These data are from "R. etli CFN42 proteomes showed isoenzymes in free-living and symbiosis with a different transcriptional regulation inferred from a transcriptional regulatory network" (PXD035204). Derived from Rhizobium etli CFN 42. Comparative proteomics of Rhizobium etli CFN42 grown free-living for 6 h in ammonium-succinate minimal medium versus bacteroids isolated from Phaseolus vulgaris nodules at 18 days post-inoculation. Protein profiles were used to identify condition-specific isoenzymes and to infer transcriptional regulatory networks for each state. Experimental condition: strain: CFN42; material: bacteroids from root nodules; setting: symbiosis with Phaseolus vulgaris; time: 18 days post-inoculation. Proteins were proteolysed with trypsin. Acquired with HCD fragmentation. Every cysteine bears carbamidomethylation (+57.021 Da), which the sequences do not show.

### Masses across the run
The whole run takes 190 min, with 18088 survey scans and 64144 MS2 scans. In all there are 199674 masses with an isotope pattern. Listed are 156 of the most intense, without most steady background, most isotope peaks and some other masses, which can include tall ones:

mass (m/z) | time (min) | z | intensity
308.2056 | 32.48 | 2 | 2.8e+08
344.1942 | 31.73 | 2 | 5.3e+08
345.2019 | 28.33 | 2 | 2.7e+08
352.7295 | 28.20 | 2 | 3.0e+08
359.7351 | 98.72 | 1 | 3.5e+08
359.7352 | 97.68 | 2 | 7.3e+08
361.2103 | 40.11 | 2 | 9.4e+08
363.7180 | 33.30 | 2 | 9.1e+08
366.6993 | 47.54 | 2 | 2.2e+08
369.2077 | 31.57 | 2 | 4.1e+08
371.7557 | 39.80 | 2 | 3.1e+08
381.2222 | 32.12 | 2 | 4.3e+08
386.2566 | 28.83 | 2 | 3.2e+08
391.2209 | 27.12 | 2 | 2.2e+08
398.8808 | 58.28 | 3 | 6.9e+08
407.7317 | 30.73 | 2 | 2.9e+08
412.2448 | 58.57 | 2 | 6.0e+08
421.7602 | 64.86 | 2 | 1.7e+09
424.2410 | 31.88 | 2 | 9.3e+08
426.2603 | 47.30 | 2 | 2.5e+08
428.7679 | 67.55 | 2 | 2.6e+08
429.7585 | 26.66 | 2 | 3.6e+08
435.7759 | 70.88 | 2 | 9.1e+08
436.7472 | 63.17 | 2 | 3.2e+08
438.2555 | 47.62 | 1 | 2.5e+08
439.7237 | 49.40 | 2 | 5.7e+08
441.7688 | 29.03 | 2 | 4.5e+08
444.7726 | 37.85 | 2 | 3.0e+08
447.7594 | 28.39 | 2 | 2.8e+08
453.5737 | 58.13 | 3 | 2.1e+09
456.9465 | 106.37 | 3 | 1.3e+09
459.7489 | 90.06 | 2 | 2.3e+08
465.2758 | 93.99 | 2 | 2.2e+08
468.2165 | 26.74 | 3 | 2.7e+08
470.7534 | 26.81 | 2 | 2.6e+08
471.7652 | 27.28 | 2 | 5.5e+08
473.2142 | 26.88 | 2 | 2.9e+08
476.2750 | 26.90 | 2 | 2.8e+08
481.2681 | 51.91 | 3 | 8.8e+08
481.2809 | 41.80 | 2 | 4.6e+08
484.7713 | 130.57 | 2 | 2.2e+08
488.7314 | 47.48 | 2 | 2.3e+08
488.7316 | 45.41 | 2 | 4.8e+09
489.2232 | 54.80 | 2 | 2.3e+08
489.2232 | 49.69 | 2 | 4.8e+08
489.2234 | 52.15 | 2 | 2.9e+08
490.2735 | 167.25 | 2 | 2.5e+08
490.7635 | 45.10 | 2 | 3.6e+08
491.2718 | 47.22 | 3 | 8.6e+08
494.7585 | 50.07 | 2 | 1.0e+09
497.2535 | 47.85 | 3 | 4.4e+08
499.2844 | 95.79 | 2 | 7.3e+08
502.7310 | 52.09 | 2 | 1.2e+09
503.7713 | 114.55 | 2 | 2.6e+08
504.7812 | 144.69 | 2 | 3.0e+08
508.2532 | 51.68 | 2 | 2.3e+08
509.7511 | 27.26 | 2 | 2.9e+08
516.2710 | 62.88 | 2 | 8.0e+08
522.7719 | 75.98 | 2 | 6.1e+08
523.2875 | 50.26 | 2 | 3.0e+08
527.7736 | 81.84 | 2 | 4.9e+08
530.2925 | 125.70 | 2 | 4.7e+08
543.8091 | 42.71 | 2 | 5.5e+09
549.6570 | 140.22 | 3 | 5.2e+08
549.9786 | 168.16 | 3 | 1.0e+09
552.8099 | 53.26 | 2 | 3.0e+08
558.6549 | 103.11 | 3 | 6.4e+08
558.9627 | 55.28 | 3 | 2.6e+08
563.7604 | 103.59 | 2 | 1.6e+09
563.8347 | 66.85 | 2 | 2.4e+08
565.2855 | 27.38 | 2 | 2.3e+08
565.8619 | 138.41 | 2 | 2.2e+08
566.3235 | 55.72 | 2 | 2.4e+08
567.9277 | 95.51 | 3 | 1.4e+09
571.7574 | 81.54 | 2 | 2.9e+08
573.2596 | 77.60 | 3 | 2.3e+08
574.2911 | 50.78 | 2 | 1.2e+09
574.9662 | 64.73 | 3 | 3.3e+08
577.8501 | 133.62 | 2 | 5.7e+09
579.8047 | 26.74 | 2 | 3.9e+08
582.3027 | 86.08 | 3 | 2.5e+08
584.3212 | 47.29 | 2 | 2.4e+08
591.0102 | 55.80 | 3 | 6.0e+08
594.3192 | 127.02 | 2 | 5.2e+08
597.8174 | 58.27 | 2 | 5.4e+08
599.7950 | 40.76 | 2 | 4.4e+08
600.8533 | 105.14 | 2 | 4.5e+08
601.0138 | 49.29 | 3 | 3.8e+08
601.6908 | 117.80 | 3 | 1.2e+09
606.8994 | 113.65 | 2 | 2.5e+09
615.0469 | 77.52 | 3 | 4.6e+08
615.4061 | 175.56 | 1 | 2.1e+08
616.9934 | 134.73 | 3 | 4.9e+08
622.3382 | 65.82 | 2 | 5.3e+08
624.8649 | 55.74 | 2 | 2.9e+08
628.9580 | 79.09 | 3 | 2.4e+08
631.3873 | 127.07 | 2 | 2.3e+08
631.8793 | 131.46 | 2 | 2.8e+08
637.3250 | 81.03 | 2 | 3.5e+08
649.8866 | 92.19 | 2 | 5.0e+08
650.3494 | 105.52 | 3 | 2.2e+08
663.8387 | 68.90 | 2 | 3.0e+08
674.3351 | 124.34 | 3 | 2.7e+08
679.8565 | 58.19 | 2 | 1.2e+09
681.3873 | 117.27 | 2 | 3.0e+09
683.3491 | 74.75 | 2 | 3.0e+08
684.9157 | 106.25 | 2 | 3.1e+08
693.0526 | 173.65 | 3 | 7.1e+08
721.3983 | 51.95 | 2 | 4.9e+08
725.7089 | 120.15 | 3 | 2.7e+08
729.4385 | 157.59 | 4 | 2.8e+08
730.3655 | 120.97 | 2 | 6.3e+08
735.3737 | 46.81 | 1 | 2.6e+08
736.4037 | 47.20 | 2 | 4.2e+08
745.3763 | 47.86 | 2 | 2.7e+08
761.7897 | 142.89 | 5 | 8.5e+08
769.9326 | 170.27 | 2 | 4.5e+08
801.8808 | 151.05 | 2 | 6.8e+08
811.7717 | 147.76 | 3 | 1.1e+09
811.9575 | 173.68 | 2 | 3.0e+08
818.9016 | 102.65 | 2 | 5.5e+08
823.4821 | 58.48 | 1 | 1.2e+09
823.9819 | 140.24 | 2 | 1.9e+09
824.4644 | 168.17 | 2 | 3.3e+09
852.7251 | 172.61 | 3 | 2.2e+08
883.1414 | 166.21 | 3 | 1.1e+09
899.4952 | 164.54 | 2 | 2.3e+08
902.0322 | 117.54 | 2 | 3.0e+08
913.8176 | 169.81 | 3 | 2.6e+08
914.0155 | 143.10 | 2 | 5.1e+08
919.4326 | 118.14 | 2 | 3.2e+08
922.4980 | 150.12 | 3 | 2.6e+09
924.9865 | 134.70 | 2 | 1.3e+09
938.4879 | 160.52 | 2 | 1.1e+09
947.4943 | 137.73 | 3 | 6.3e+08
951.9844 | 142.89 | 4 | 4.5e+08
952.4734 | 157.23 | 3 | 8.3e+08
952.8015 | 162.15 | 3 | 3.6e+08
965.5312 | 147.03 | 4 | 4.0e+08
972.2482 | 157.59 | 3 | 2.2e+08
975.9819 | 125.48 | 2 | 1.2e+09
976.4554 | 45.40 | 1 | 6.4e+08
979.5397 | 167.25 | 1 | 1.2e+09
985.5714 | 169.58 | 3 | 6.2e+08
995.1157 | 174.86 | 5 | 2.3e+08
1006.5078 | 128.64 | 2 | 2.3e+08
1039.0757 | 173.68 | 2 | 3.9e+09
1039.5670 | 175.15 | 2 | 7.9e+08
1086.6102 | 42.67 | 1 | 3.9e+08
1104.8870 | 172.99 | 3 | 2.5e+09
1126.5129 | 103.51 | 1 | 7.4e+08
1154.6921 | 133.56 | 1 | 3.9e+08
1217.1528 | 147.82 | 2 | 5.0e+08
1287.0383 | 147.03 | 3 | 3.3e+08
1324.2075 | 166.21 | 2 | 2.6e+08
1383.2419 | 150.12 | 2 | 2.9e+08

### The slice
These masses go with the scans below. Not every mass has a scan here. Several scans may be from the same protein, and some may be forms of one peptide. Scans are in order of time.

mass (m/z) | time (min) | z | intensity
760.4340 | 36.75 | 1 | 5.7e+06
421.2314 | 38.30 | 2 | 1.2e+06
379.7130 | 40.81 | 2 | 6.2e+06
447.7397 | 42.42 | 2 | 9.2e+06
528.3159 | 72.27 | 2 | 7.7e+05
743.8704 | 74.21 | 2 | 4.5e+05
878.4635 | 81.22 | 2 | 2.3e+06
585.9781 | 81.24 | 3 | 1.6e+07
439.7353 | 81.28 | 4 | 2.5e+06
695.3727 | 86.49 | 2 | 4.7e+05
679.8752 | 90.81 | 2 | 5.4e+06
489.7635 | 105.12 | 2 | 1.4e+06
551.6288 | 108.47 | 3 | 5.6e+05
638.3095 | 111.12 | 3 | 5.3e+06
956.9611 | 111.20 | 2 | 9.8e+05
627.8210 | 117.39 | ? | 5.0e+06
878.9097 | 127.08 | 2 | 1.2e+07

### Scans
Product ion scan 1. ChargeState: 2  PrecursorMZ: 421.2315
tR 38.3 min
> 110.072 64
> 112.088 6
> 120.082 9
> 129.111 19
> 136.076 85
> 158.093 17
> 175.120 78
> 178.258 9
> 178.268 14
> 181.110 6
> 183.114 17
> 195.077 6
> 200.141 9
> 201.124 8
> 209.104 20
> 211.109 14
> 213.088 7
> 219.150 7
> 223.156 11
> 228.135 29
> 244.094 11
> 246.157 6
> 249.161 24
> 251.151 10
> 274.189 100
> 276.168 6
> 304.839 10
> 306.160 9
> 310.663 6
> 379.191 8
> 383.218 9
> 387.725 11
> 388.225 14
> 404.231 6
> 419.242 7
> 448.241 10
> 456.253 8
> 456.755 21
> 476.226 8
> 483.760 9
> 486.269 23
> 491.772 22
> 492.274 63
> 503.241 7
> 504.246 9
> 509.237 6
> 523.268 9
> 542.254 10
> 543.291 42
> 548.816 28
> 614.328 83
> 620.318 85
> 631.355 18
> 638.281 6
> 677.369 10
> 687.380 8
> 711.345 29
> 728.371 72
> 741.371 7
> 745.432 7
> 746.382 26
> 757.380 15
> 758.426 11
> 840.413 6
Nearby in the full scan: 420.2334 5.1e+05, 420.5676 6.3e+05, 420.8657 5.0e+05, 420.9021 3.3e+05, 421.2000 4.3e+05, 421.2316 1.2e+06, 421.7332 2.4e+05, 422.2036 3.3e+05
Peak annotations: R-NH3 immonium = 112.09, y1-NH3 = 158.09, y1 = 175.12, a2 = 200.14, b2-NH3 = 211.11, b2 = 228.14, y2 = 274.19, y4 = 486.27, y5 = 543.29, y6 = 614.33, y7-NH3 = 711.35, y7 = 728.37
Proposed sequence: INAGPDVR
Confidence in the match: 0.99
Source protein: Adenylate cyclase protein (cyaCe, Q2K042)

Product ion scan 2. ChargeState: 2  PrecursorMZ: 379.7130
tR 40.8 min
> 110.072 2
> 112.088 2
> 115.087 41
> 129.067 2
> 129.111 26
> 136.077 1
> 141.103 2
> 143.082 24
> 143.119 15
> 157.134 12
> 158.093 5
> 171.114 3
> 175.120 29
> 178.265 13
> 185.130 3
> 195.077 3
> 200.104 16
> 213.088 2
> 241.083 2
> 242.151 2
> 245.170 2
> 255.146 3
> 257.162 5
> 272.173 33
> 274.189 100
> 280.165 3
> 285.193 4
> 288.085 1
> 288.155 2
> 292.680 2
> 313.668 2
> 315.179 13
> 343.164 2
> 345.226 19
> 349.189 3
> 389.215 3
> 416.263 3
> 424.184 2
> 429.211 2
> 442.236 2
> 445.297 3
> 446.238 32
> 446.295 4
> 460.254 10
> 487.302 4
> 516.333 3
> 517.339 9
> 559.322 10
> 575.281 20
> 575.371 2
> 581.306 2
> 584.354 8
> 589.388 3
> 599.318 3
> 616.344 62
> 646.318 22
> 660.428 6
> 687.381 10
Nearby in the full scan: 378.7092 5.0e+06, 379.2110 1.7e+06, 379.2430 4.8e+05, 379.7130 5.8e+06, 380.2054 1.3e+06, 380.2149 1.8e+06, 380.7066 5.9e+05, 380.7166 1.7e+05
Peak annotations: R-NH3 immonium = 112.09, a2 = 115.09, internal AG = 129.07, b2 = 143.08, internal GL-CO = 143.12, y1-NH3 = 158.09, internal GL = 171.11, y1 = 175.12, b3 = 200.10, internal AGL = 242.15, y2-NH3 = 257.16, y2 = 274.19, y5 2+ = 280.17, internal GLGD = 343.16, y3 = 389.22, y4-NH3 = 429.21, y4 = 446.24, y5 = 559.32, y6-NH3 = 599.32, y6 = 616.34, y7 = 687.38
Proposed sequence: AAGLGDVR
Confidence in the match: 0.99
Source protein: Glycerol-3-phosphate acyltransferase (plsY, Q2K9P7)

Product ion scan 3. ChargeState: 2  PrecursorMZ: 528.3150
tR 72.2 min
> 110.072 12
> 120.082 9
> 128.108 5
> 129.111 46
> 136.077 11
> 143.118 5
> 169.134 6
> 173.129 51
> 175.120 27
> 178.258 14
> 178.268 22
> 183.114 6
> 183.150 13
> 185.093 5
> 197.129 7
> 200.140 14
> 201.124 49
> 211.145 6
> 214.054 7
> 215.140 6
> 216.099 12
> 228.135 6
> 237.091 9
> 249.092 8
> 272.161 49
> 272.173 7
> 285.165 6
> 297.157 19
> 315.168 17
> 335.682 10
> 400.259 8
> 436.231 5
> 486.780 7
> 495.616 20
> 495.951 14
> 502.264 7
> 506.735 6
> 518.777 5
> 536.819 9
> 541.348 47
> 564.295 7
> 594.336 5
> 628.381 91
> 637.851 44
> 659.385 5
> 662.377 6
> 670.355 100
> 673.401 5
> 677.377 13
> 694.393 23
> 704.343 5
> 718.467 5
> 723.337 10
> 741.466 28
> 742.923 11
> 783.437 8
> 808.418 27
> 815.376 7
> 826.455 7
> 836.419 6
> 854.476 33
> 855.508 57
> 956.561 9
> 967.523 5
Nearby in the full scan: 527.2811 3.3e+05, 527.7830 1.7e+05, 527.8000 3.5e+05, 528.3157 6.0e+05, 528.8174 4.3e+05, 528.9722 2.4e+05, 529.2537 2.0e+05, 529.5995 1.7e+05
Peak annotations: a2 = 173.13, y1 = 175.12, b2-H2O = 183.11, b2 = 201.12, b3-H2O = 297.16, b3 = 315.17, y5 = 541.35, y6 = 628.38, y7 = 741.47, y8 = 855.51, y9 = 956.56
Proposed sequence: VTNISPGIVR
Confidence in the match: 0.99
Source protein: Probable transcriptional regulator protein, AraC family (RHE_CH03153, Q2K5G7)
Probable co-eluting peptide: TM(+15.99)MLQNFR (2+, m/z 528.75): b2 = 249.09, y3 = 436.23, y4 = 564.30, y5 = 677.38, y6 = 808.42

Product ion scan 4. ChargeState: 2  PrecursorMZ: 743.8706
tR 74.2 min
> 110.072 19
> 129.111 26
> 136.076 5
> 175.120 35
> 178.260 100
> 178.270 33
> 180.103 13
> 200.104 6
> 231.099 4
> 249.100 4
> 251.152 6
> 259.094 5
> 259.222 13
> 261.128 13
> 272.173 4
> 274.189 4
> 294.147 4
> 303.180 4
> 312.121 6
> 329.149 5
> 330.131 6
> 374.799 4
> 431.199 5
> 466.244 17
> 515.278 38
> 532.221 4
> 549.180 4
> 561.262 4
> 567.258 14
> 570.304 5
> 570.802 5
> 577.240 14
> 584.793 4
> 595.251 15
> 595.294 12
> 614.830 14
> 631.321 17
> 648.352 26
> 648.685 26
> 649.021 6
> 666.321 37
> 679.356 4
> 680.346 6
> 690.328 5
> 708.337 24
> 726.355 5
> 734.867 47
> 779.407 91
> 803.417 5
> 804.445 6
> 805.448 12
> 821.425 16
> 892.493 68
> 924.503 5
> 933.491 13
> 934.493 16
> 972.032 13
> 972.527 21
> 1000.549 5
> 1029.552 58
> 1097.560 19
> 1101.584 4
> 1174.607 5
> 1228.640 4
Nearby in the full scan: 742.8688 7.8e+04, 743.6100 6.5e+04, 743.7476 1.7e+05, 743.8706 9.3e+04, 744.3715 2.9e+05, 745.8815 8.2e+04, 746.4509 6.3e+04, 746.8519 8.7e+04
Peak annotations: H immonium = 110.07, Y immonium = 136.08, y1 = 175.12, internal AQ = 200.10, a2 = 231.10, internal HL = 251.15, b2 = 259.09, y2 = 303.18, b3-H2O = 312.12, internal EAQ = 329.15, b3 = 330.13, y3 = 466.24, y8 2+ = 515.28, a5 = 567.26, y9-H2O 2+ = 570.30, y9-NH3 2+ = 570.80, b5-H2O = 577.24, b5 = 595.25, y4 = 595.29, y10 2+ = 614.83, y5 = 666.32, y11 2+ = 679.36, b6-H2O = 690.33, b6 = 708.34, p-H2O 2+ = 734.87, y6 = 779.41, b7-H2O = 803.42, b7 = 821.43, y7 = 892.49, y8 = 1029.55, y10 = 1228.64
Proposed sequence: EEAQHLLAEYQR
Confidence in the match: 0.99
Source protein: ATP synthase subunit b 1 (atpF1, Q2KBV8)

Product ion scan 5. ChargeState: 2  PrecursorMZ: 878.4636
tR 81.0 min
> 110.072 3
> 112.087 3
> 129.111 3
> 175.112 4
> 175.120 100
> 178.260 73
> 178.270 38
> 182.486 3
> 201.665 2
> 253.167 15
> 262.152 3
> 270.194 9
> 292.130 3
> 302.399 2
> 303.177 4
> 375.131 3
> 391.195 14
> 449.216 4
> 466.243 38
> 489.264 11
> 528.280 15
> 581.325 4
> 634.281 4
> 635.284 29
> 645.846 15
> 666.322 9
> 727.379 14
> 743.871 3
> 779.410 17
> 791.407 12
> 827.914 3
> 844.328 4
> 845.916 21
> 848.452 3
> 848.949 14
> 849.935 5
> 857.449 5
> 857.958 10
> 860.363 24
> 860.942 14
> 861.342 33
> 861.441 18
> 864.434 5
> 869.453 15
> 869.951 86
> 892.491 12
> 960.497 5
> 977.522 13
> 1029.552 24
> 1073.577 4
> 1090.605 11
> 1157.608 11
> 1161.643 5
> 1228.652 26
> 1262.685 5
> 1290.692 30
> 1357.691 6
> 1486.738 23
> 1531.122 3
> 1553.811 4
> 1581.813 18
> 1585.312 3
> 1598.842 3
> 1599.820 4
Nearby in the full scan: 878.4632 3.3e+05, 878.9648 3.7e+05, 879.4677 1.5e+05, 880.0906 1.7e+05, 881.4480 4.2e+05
Relative to scan 4, this peptide measures about 269.19 Da heavier. Shared peaks include that scan's y1, y2, y3, y5, y6, y7, y8 and y10. Shifted by that mass: scan 4's b2 to 528.28 (b4 here), b5 to 864.43 (b7 here), b6 to 977.52 (b8 here), b7 to 1090.61 (b9 here).
Peak annotations: H immonium = 110.07, R-NH3 immonium = 112.09, y1 = 175.12, b2-NH3 = 253.17, b2 = 270.19, internal YQ = 292.13, y2 = 303.18, y3-NH3 = 449.22, y3 = 466.24, b8 2+ = 489.26, b4 = 528.28, b10 2+ = 581.33, b11 2+ = 645.85, y5 = 666.32, b6 = 727.38, y12 2+ = 743.87, y6 = 779.41, b13 2+ = 791.41, b7 = 864.43, p-H2O 2+ = 869.45, p-NH3 2+ = 869.95, y7 = 892.49, b8-NH3 = 960.50, b8 = 977.52, y8 = 1029.55, b9-NH3 = 1073.58, b9 = 1090.61, y9 = 1157.61, b10 = 1161.64, y10 = 1228.65, a11 = 1262.69, b11 = 1290.69, y11 = 1357.69, y12 = 1486.74, a13 = 1553.81, b13 = 1581.81
Proposed sequence: LREEAQHLLAEYQR
Confidence in the match: 0.99
Source protein: ATP synthase subunit b 1 (atpF1, Q2KBV8)

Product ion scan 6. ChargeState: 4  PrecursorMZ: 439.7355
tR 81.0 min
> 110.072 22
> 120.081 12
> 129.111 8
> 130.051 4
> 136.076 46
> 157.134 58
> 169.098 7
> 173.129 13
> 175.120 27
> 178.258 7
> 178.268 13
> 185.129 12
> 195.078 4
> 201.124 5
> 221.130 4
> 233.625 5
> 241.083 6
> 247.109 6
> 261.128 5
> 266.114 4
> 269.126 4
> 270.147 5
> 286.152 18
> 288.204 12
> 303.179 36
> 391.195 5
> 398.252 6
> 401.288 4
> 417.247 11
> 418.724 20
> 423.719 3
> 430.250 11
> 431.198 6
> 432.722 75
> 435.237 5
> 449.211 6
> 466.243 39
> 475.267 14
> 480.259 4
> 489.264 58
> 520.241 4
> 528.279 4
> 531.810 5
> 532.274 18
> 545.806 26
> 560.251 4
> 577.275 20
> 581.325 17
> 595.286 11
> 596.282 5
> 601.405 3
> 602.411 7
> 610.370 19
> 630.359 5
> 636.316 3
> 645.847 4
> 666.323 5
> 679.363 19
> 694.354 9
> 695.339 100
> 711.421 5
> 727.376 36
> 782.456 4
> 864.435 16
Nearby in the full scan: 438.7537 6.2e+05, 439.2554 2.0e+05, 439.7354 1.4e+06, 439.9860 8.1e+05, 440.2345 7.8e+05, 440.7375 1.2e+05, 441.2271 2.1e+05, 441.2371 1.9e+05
The same neutral mass as scan 5, in a different charge state and at about the same time. Shared peaks include that scan's b7, b8 2+, b10 2+, b11 2+, y1, y2, y3 and y5.
Peak annotations: H immonium = 110.07, Y immonium = 136.08, internal LA-CO = 157.13, y1 = 175.12, internal LA = 185.13, y3 2+ = 233.63, y2-NH3 = 286.15, y2 = 303.18, b7-H2O 2+ = 423.72, b7 2+ = 432.72, p-H2O 4+ = 435.24, y3 = 466.24, b8-H2O 2+ = 480.26, b8 2+ = 489.26, b4 = 528.28, b9 2+ = 545.81, y4-H2O = 577.28, b10 2+ = 581.33, y4 = 595.29, b11 2+ = 645.85, y5 = 666.32, b6 = 727.38, b7 = 864.44
Proposed sequence: LREEAQHLLAEYQR
Confidence in the match: 0.99
Source protein: ATP synthase subunit b 1 (atpF1, Q2KBV8)

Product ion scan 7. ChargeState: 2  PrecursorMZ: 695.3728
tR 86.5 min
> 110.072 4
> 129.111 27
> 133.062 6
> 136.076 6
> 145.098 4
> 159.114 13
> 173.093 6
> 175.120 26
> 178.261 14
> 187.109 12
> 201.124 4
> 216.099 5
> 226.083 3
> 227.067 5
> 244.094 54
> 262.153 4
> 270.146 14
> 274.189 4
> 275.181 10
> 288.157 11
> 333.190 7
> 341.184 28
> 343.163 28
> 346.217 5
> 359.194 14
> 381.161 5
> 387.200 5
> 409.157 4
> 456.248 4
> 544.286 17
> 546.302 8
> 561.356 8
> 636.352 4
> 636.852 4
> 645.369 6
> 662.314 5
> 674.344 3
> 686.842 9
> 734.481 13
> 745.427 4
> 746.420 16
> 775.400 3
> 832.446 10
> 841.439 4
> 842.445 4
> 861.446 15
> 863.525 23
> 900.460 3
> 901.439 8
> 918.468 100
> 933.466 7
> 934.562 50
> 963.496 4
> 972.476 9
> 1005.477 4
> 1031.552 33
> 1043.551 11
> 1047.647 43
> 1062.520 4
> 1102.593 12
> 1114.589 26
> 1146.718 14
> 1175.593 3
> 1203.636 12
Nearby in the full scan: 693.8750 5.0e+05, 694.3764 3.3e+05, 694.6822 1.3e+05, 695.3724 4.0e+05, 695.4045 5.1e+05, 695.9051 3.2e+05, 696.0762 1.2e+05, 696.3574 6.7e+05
Peak annotations: internal TA-CO = 145.10, a2 = 159.11, internal TA = 173.09, y1 = 175.12, b2 = 187.11, internal VT = 201.12, y2 = 262.15, b3-H2O = 270.15, b3 = 288.16, y3 = 333.19, b4-H2O = 341.18, b4 = 359.19, y5 = 546.30, y6 = 645.37, y7 = 746.42, y8 = 861.45, y9-H2O = 900.46, y9-NH3 = 901.44, y9 = 918.47, y10 = 1031.55, y11 = 1102.59, y12 = 1203.64
Proposed sequence: SVTAIGDTVNVASR
Confidence in the match: 0.99
Source protein: Adenylate cyclase protein (cyaCe, Q2K042)

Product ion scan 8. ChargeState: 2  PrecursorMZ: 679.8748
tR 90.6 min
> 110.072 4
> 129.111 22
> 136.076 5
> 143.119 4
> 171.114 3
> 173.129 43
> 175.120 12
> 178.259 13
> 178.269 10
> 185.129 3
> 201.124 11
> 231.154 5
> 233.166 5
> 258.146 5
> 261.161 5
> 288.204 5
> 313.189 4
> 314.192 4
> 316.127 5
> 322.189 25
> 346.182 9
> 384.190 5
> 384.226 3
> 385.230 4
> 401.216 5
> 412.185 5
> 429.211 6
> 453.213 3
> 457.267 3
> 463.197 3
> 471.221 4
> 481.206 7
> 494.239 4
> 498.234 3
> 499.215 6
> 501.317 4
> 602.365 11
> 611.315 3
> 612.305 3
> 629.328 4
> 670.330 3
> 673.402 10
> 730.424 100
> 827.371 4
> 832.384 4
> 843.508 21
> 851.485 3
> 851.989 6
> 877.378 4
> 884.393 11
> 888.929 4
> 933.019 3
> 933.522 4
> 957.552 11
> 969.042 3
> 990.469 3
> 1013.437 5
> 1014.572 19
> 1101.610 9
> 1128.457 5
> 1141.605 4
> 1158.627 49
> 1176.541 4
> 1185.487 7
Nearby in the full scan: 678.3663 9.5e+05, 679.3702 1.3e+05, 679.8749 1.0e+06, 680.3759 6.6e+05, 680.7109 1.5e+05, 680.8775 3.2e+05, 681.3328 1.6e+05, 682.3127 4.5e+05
Peak annotations: internal IG-CO = 143.12, internal IG = 171.11, a2 = 173.13, y1 = 175.12, b2 = 201.12, b3 = 258.15, y2 = 288.20, internal GSGN = 316.13, b5-H2O = 384.19, b6-H2O = 498.23, b6-NH3 = 499.22, y4 = 501.32, y5 = 602.37, b7-H2O = 611.32, b7-NH3 = 612.31, b7 = 629.33, y6 = 673.40, y7 = 730.42, y8 = 843.51, y9 = 957.55, y10 = 1014.57, y11 = 1101.61, y12-NH3 = 1141.61, y12 = 1158.63
Proposed sequence: SIGSGNIGATNVLR
Confidence in the match: 0.99
Source protein: Glycerol-3-phosphate acyltransferase (plsY, Q2K9P7)

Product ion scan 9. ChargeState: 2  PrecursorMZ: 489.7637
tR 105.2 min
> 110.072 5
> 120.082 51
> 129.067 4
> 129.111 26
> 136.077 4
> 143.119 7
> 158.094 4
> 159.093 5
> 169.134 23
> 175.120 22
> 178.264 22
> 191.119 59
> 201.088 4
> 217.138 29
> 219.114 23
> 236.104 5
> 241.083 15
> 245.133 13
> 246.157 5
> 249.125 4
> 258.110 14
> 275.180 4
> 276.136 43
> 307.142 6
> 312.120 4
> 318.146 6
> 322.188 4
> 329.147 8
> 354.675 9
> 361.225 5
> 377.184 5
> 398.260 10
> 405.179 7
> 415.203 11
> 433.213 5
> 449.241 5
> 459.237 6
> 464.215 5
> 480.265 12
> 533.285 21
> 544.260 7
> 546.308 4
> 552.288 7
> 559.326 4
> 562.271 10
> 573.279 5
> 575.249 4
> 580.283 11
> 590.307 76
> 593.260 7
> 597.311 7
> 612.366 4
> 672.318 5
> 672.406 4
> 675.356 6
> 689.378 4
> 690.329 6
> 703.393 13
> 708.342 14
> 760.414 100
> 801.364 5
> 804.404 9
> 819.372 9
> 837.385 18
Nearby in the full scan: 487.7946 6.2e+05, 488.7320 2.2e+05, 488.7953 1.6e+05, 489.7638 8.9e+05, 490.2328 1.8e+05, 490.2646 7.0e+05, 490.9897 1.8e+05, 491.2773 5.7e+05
Peak annotations: F immonium = 120.08, y1-NH3 = 158.09, y1 = 175.12, a2 = 191.12, b2 = 219.11, b3 = 276.14, y2 = 322.19, y4 = 533.29, y5-NH3 = 573.28, y5 = 590.31, y6 = 703.39, y7 = 760.41, b8 = 804.40
Proposed sequence: AFGLGPNFR
Confidence in the match: 0.99
Source protein: Aminotransferase (aatAch, Q2K5X1)

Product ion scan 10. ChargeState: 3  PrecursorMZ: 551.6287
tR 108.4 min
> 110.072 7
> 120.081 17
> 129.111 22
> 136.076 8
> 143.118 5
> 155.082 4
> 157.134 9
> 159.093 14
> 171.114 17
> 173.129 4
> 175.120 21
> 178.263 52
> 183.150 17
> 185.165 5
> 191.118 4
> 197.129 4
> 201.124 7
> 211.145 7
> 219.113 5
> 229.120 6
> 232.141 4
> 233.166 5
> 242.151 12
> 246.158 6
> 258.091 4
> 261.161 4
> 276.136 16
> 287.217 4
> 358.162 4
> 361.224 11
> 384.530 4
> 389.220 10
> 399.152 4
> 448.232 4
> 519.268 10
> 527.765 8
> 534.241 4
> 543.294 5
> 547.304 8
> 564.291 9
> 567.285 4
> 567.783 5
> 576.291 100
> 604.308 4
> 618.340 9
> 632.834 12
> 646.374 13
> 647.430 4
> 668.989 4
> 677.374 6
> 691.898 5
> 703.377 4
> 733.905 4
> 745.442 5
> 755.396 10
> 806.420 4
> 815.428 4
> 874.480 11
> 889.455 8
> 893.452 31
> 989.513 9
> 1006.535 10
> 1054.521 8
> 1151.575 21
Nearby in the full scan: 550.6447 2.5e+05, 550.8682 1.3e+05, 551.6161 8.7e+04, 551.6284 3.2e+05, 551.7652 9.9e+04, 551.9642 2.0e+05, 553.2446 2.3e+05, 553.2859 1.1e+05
Peak annotations: H immonium = 110.07, F immonium = 120.08, a2 = 143.12, internal PG = 155.08, W immonium = 159.09, b2 = 171.11, y1 = 175.12, internal LP-CO = 183.15, internal AF-CO = 191.12, internal LP = 211.15, internal AF = 219.11, internal FL-CO = 233.17, b3 = 242.15, internal FL = 261.16, internal GAF = 276.14, a4 = 361.22, b4 = 389.22, y3 = 448.23, y4 = 519.27, y10 2+ = 527.77, internal PGGGQH = 534.24, y11-H2O 2+ = 567.29, y11-NH3 2+ = 567.78, y11 2+ = 576.29, y5 = 618.34, y12 2+ = 632.83, y6 = 755.40, y10 = 1054.52, y11 = 1151.58
Proposed sequence: LGAFLPGGGQHVASWR
Confidence in the match: 0.99
Source protein: Probable monooxygenase protein (RHE_PC00169, Q2K1L3)

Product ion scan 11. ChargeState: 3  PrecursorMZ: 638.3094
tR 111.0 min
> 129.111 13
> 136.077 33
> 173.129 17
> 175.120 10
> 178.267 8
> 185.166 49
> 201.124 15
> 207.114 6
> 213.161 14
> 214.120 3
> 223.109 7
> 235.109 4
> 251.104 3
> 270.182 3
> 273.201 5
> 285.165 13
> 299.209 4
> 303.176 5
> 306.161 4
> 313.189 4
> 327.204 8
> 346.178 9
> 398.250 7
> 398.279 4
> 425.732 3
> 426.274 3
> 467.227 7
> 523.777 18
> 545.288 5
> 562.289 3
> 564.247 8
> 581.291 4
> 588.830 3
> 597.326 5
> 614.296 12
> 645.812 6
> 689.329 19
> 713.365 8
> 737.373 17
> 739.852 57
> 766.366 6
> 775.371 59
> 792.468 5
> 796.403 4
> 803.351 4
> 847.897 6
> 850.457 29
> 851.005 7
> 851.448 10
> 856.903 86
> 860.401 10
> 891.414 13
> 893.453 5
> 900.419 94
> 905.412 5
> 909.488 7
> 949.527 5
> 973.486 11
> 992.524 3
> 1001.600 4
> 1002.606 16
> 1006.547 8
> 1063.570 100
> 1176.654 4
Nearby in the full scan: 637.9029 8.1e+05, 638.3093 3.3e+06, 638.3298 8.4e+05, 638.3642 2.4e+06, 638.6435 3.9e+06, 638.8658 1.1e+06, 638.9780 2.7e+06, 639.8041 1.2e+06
Peak annotations: Y immonium = 136.08, a2 = 173.13, y1 = 175.12, b2 = 201.12, internal YA-CO = 207.11, internal SY-CO = 223.11, internal YA = 235.11, internal SY = 251.10, b3-H2O = 346.18, y8 2+ = 523.78, y4 = 562.29, y9 2+ = 581.29, y10 2+ = 645.81, y11 2+ = 689.33, y12 2+ = 739.85, y13-H2O 2+ = 766.37, y13 2+ = 775.37, y6-NH3 = 803.35, y14-H2O 2+ = 847.90, y14 2+ = 856.90, y15-H2O 2+ = 891.41, y15 2+ = 900.42
Proposed sequence: ISYATSEDLLEEACRR
Confidence in the match: 0.99
Source protein: Aminotransferase (aatAch, Q2K5X1)

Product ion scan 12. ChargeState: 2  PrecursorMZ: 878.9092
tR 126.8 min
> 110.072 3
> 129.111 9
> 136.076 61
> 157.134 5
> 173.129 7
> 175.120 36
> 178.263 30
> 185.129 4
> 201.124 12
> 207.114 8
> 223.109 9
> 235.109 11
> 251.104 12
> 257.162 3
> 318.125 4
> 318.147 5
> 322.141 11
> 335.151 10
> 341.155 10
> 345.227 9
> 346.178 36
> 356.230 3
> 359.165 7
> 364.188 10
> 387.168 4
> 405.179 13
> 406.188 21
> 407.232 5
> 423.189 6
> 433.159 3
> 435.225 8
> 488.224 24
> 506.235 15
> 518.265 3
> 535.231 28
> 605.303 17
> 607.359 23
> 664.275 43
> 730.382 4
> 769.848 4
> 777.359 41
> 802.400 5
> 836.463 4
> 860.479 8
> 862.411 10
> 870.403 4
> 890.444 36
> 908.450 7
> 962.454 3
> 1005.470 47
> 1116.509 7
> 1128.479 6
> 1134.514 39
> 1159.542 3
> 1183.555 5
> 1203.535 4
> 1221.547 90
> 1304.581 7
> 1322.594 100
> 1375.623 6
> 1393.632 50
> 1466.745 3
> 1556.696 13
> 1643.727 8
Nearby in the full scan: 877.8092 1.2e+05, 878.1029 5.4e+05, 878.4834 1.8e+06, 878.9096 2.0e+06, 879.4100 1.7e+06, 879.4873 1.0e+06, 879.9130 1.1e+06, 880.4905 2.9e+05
Compared with scan 11, the neutral mass is about 156.10 Da lighter. Recurring here: that scan's b2 and y1. Moved by the same mass: that scan's y4 to 406.19 (y3 here).
Peak annotations: Y immonium = 136.08, a2 = 173.13, y1 = 175.12, b2 = 201.12, internal YA-CO = 207.11, internal SY-CO = 223.11, internal YA = 235.11, internal SY = 251.10, y2-NH3 = 318.13, internal SYA = 322.14, y2 = 335.15, b3-H2O = 346.18, b3 = 364.19, y3 = 406.19, a4 = 407.23, internal SYAT = 423.19, internal TSED = 433.16, b4 = 435.23, b5-H2O = 518.27, y4 = 535.23, y5 = 664.28, y13-H2O 2+ = 769.85, y6 = 777.36, p-NH3 2+ = 870.40, y7 = 890.44, b9-H2O = 962.45, y8 = 1005.47, y9-H2O = 1116.51, y9 = 1134.51, y10-H2O = 1203.54, y10 = 1221.55, y11-H2O = 1304.58, y11 = 1322.59, y12-H2O = 1375.62, y12 = 1393.63, y13 = 1556.70, y14 = 1643.73
Proposed sequence: ISYATSEDLLEEACR
Confidence in the match: 0.99
Source protein: Aminotransferase (aatAch, Q2K5X1)

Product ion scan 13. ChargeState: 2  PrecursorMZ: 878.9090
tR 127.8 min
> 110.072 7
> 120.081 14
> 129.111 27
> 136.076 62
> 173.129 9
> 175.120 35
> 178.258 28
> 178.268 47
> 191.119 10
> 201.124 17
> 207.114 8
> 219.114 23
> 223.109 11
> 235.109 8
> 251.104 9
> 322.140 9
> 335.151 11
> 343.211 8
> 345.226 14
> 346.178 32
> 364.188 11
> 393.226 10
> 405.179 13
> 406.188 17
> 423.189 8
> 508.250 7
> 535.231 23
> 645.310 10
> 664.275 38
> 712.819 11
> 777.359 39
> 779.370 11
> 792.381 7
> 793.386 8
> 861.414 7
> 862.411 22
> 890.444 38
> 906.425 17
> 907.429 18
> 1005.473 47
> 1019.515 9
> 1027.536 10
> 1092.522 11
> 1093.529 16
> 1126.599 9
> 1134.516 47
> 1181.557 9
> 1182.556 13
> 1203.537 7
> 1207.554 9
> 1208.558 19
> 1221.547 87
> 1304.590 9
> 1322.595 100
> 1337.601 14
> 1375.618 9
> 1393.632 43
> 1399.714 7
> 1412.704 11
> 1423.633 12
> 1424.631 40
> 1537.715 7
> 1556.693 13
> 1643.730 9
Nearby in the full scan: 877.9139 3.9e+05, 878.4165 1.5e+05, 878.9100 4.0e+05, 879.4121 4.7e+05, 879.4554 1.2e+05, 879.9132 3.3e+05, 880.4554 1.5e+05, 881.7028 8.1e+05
The same precursor as scan 12. Shared peaks include that scan's y7, y8, y9, y10, y11, y12, y13 and y14.
Peak annotations: Y immonium = 136.08, a2 = 173.13, y1 = 175.12, b2 = 201.12, internal YA-CO = 207.11, internal SY-CO = 223.11, internal YA = 235.11, internal SY = 251.10, internal SYA = 322.14, y2 = 335.15, b3-H2O = 346.18, b3 = 364.19, y3 = 406.19, internal SYAT = 423.19, y4 = 535.23, y5 = 664.28, y6 = 777.36, y7 = 890.44, y8 = 1005.47, y9 = 1134.52, y10-H2O = 1203.54, y10 = 1221.55, y11-H2O = 1304.59, y11 = 1322.60, y12-H2O = 1375.62, y12 = 1393.63, y13 = 1556.69, y14 = 1643.73
Proposed sequence: ISYATSEDLLEEACR
Confidence in the match: 0.99
Source protein: Aminotransferase (aatAch, Q2K5X1)

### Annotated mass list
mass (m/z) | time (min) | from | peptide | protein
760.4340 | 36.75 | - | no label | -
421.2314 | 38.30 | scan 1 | INAGPDVR | cyaCe
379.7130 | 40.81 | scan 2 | AAGLGDVR | plsY
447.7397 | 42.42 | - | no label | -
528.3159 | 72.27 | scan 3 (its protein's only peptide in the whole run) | VTNISPGIVR | Probable transcriptional regulator protein, AraC family (Q2K5G7) (rests on one peptide)
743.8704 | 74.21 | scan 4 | EEAQHLLAEYQR | atpF1
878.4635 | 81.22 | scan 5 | LREEAQHLLAEYQR | atpF1
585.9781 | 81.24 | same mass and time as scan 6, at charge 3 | LREEAQHLLAEYQR | atpF1
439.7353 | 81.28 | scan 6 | LREEAQHLLAEYQR | atpF1
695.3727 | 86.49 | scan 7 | SVTAIGDTVNVASR | cyaCe
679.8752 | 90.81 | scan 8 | SIGSGNIGATNVLR | plsY
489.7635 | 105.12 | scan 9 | AFGLGPNFR | aatAch
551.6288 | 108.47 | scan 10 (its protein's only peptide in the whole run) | LGAFLPGGGQHVASWR | Probable monooxygenase protein (Q2K1L3) (rests on one peptide)
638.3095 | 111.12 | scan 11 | ISYATSEDLLEEACRR | aatAch
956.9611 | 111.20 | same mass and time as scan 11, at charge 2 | ISYATSEDLLEEACRR | aatAch
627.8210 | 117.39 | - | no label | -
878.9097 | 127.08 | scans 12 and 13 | ISYATSEDLLEEACR | aatAch

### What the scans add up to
- Scans 1 and 7: 2 peptides of Adenylate cyclase protein (cyaCe, Q2K042). These scans cover residues 331-338 and 496-509 of its 570 residues.
- Scans 2 and 8: 2 peptides of Glycerol-3-phosphate acyltransferase (plsY, Q2K9P7). These scans cover residues 37-58 of its 206 residues.
- Scans 4, 5 and 6: 2 peptides of ATP synthase subunit b 1 (atpF1, Q2KBV8). These scans cover residues 52-65 of its 163 residues.
- Scans 9, 11, 12 and 13: 3 peptides of Aminotransferase (aatAch, Q2K5X1). These scans cover residues 367-391 of its 400 residues.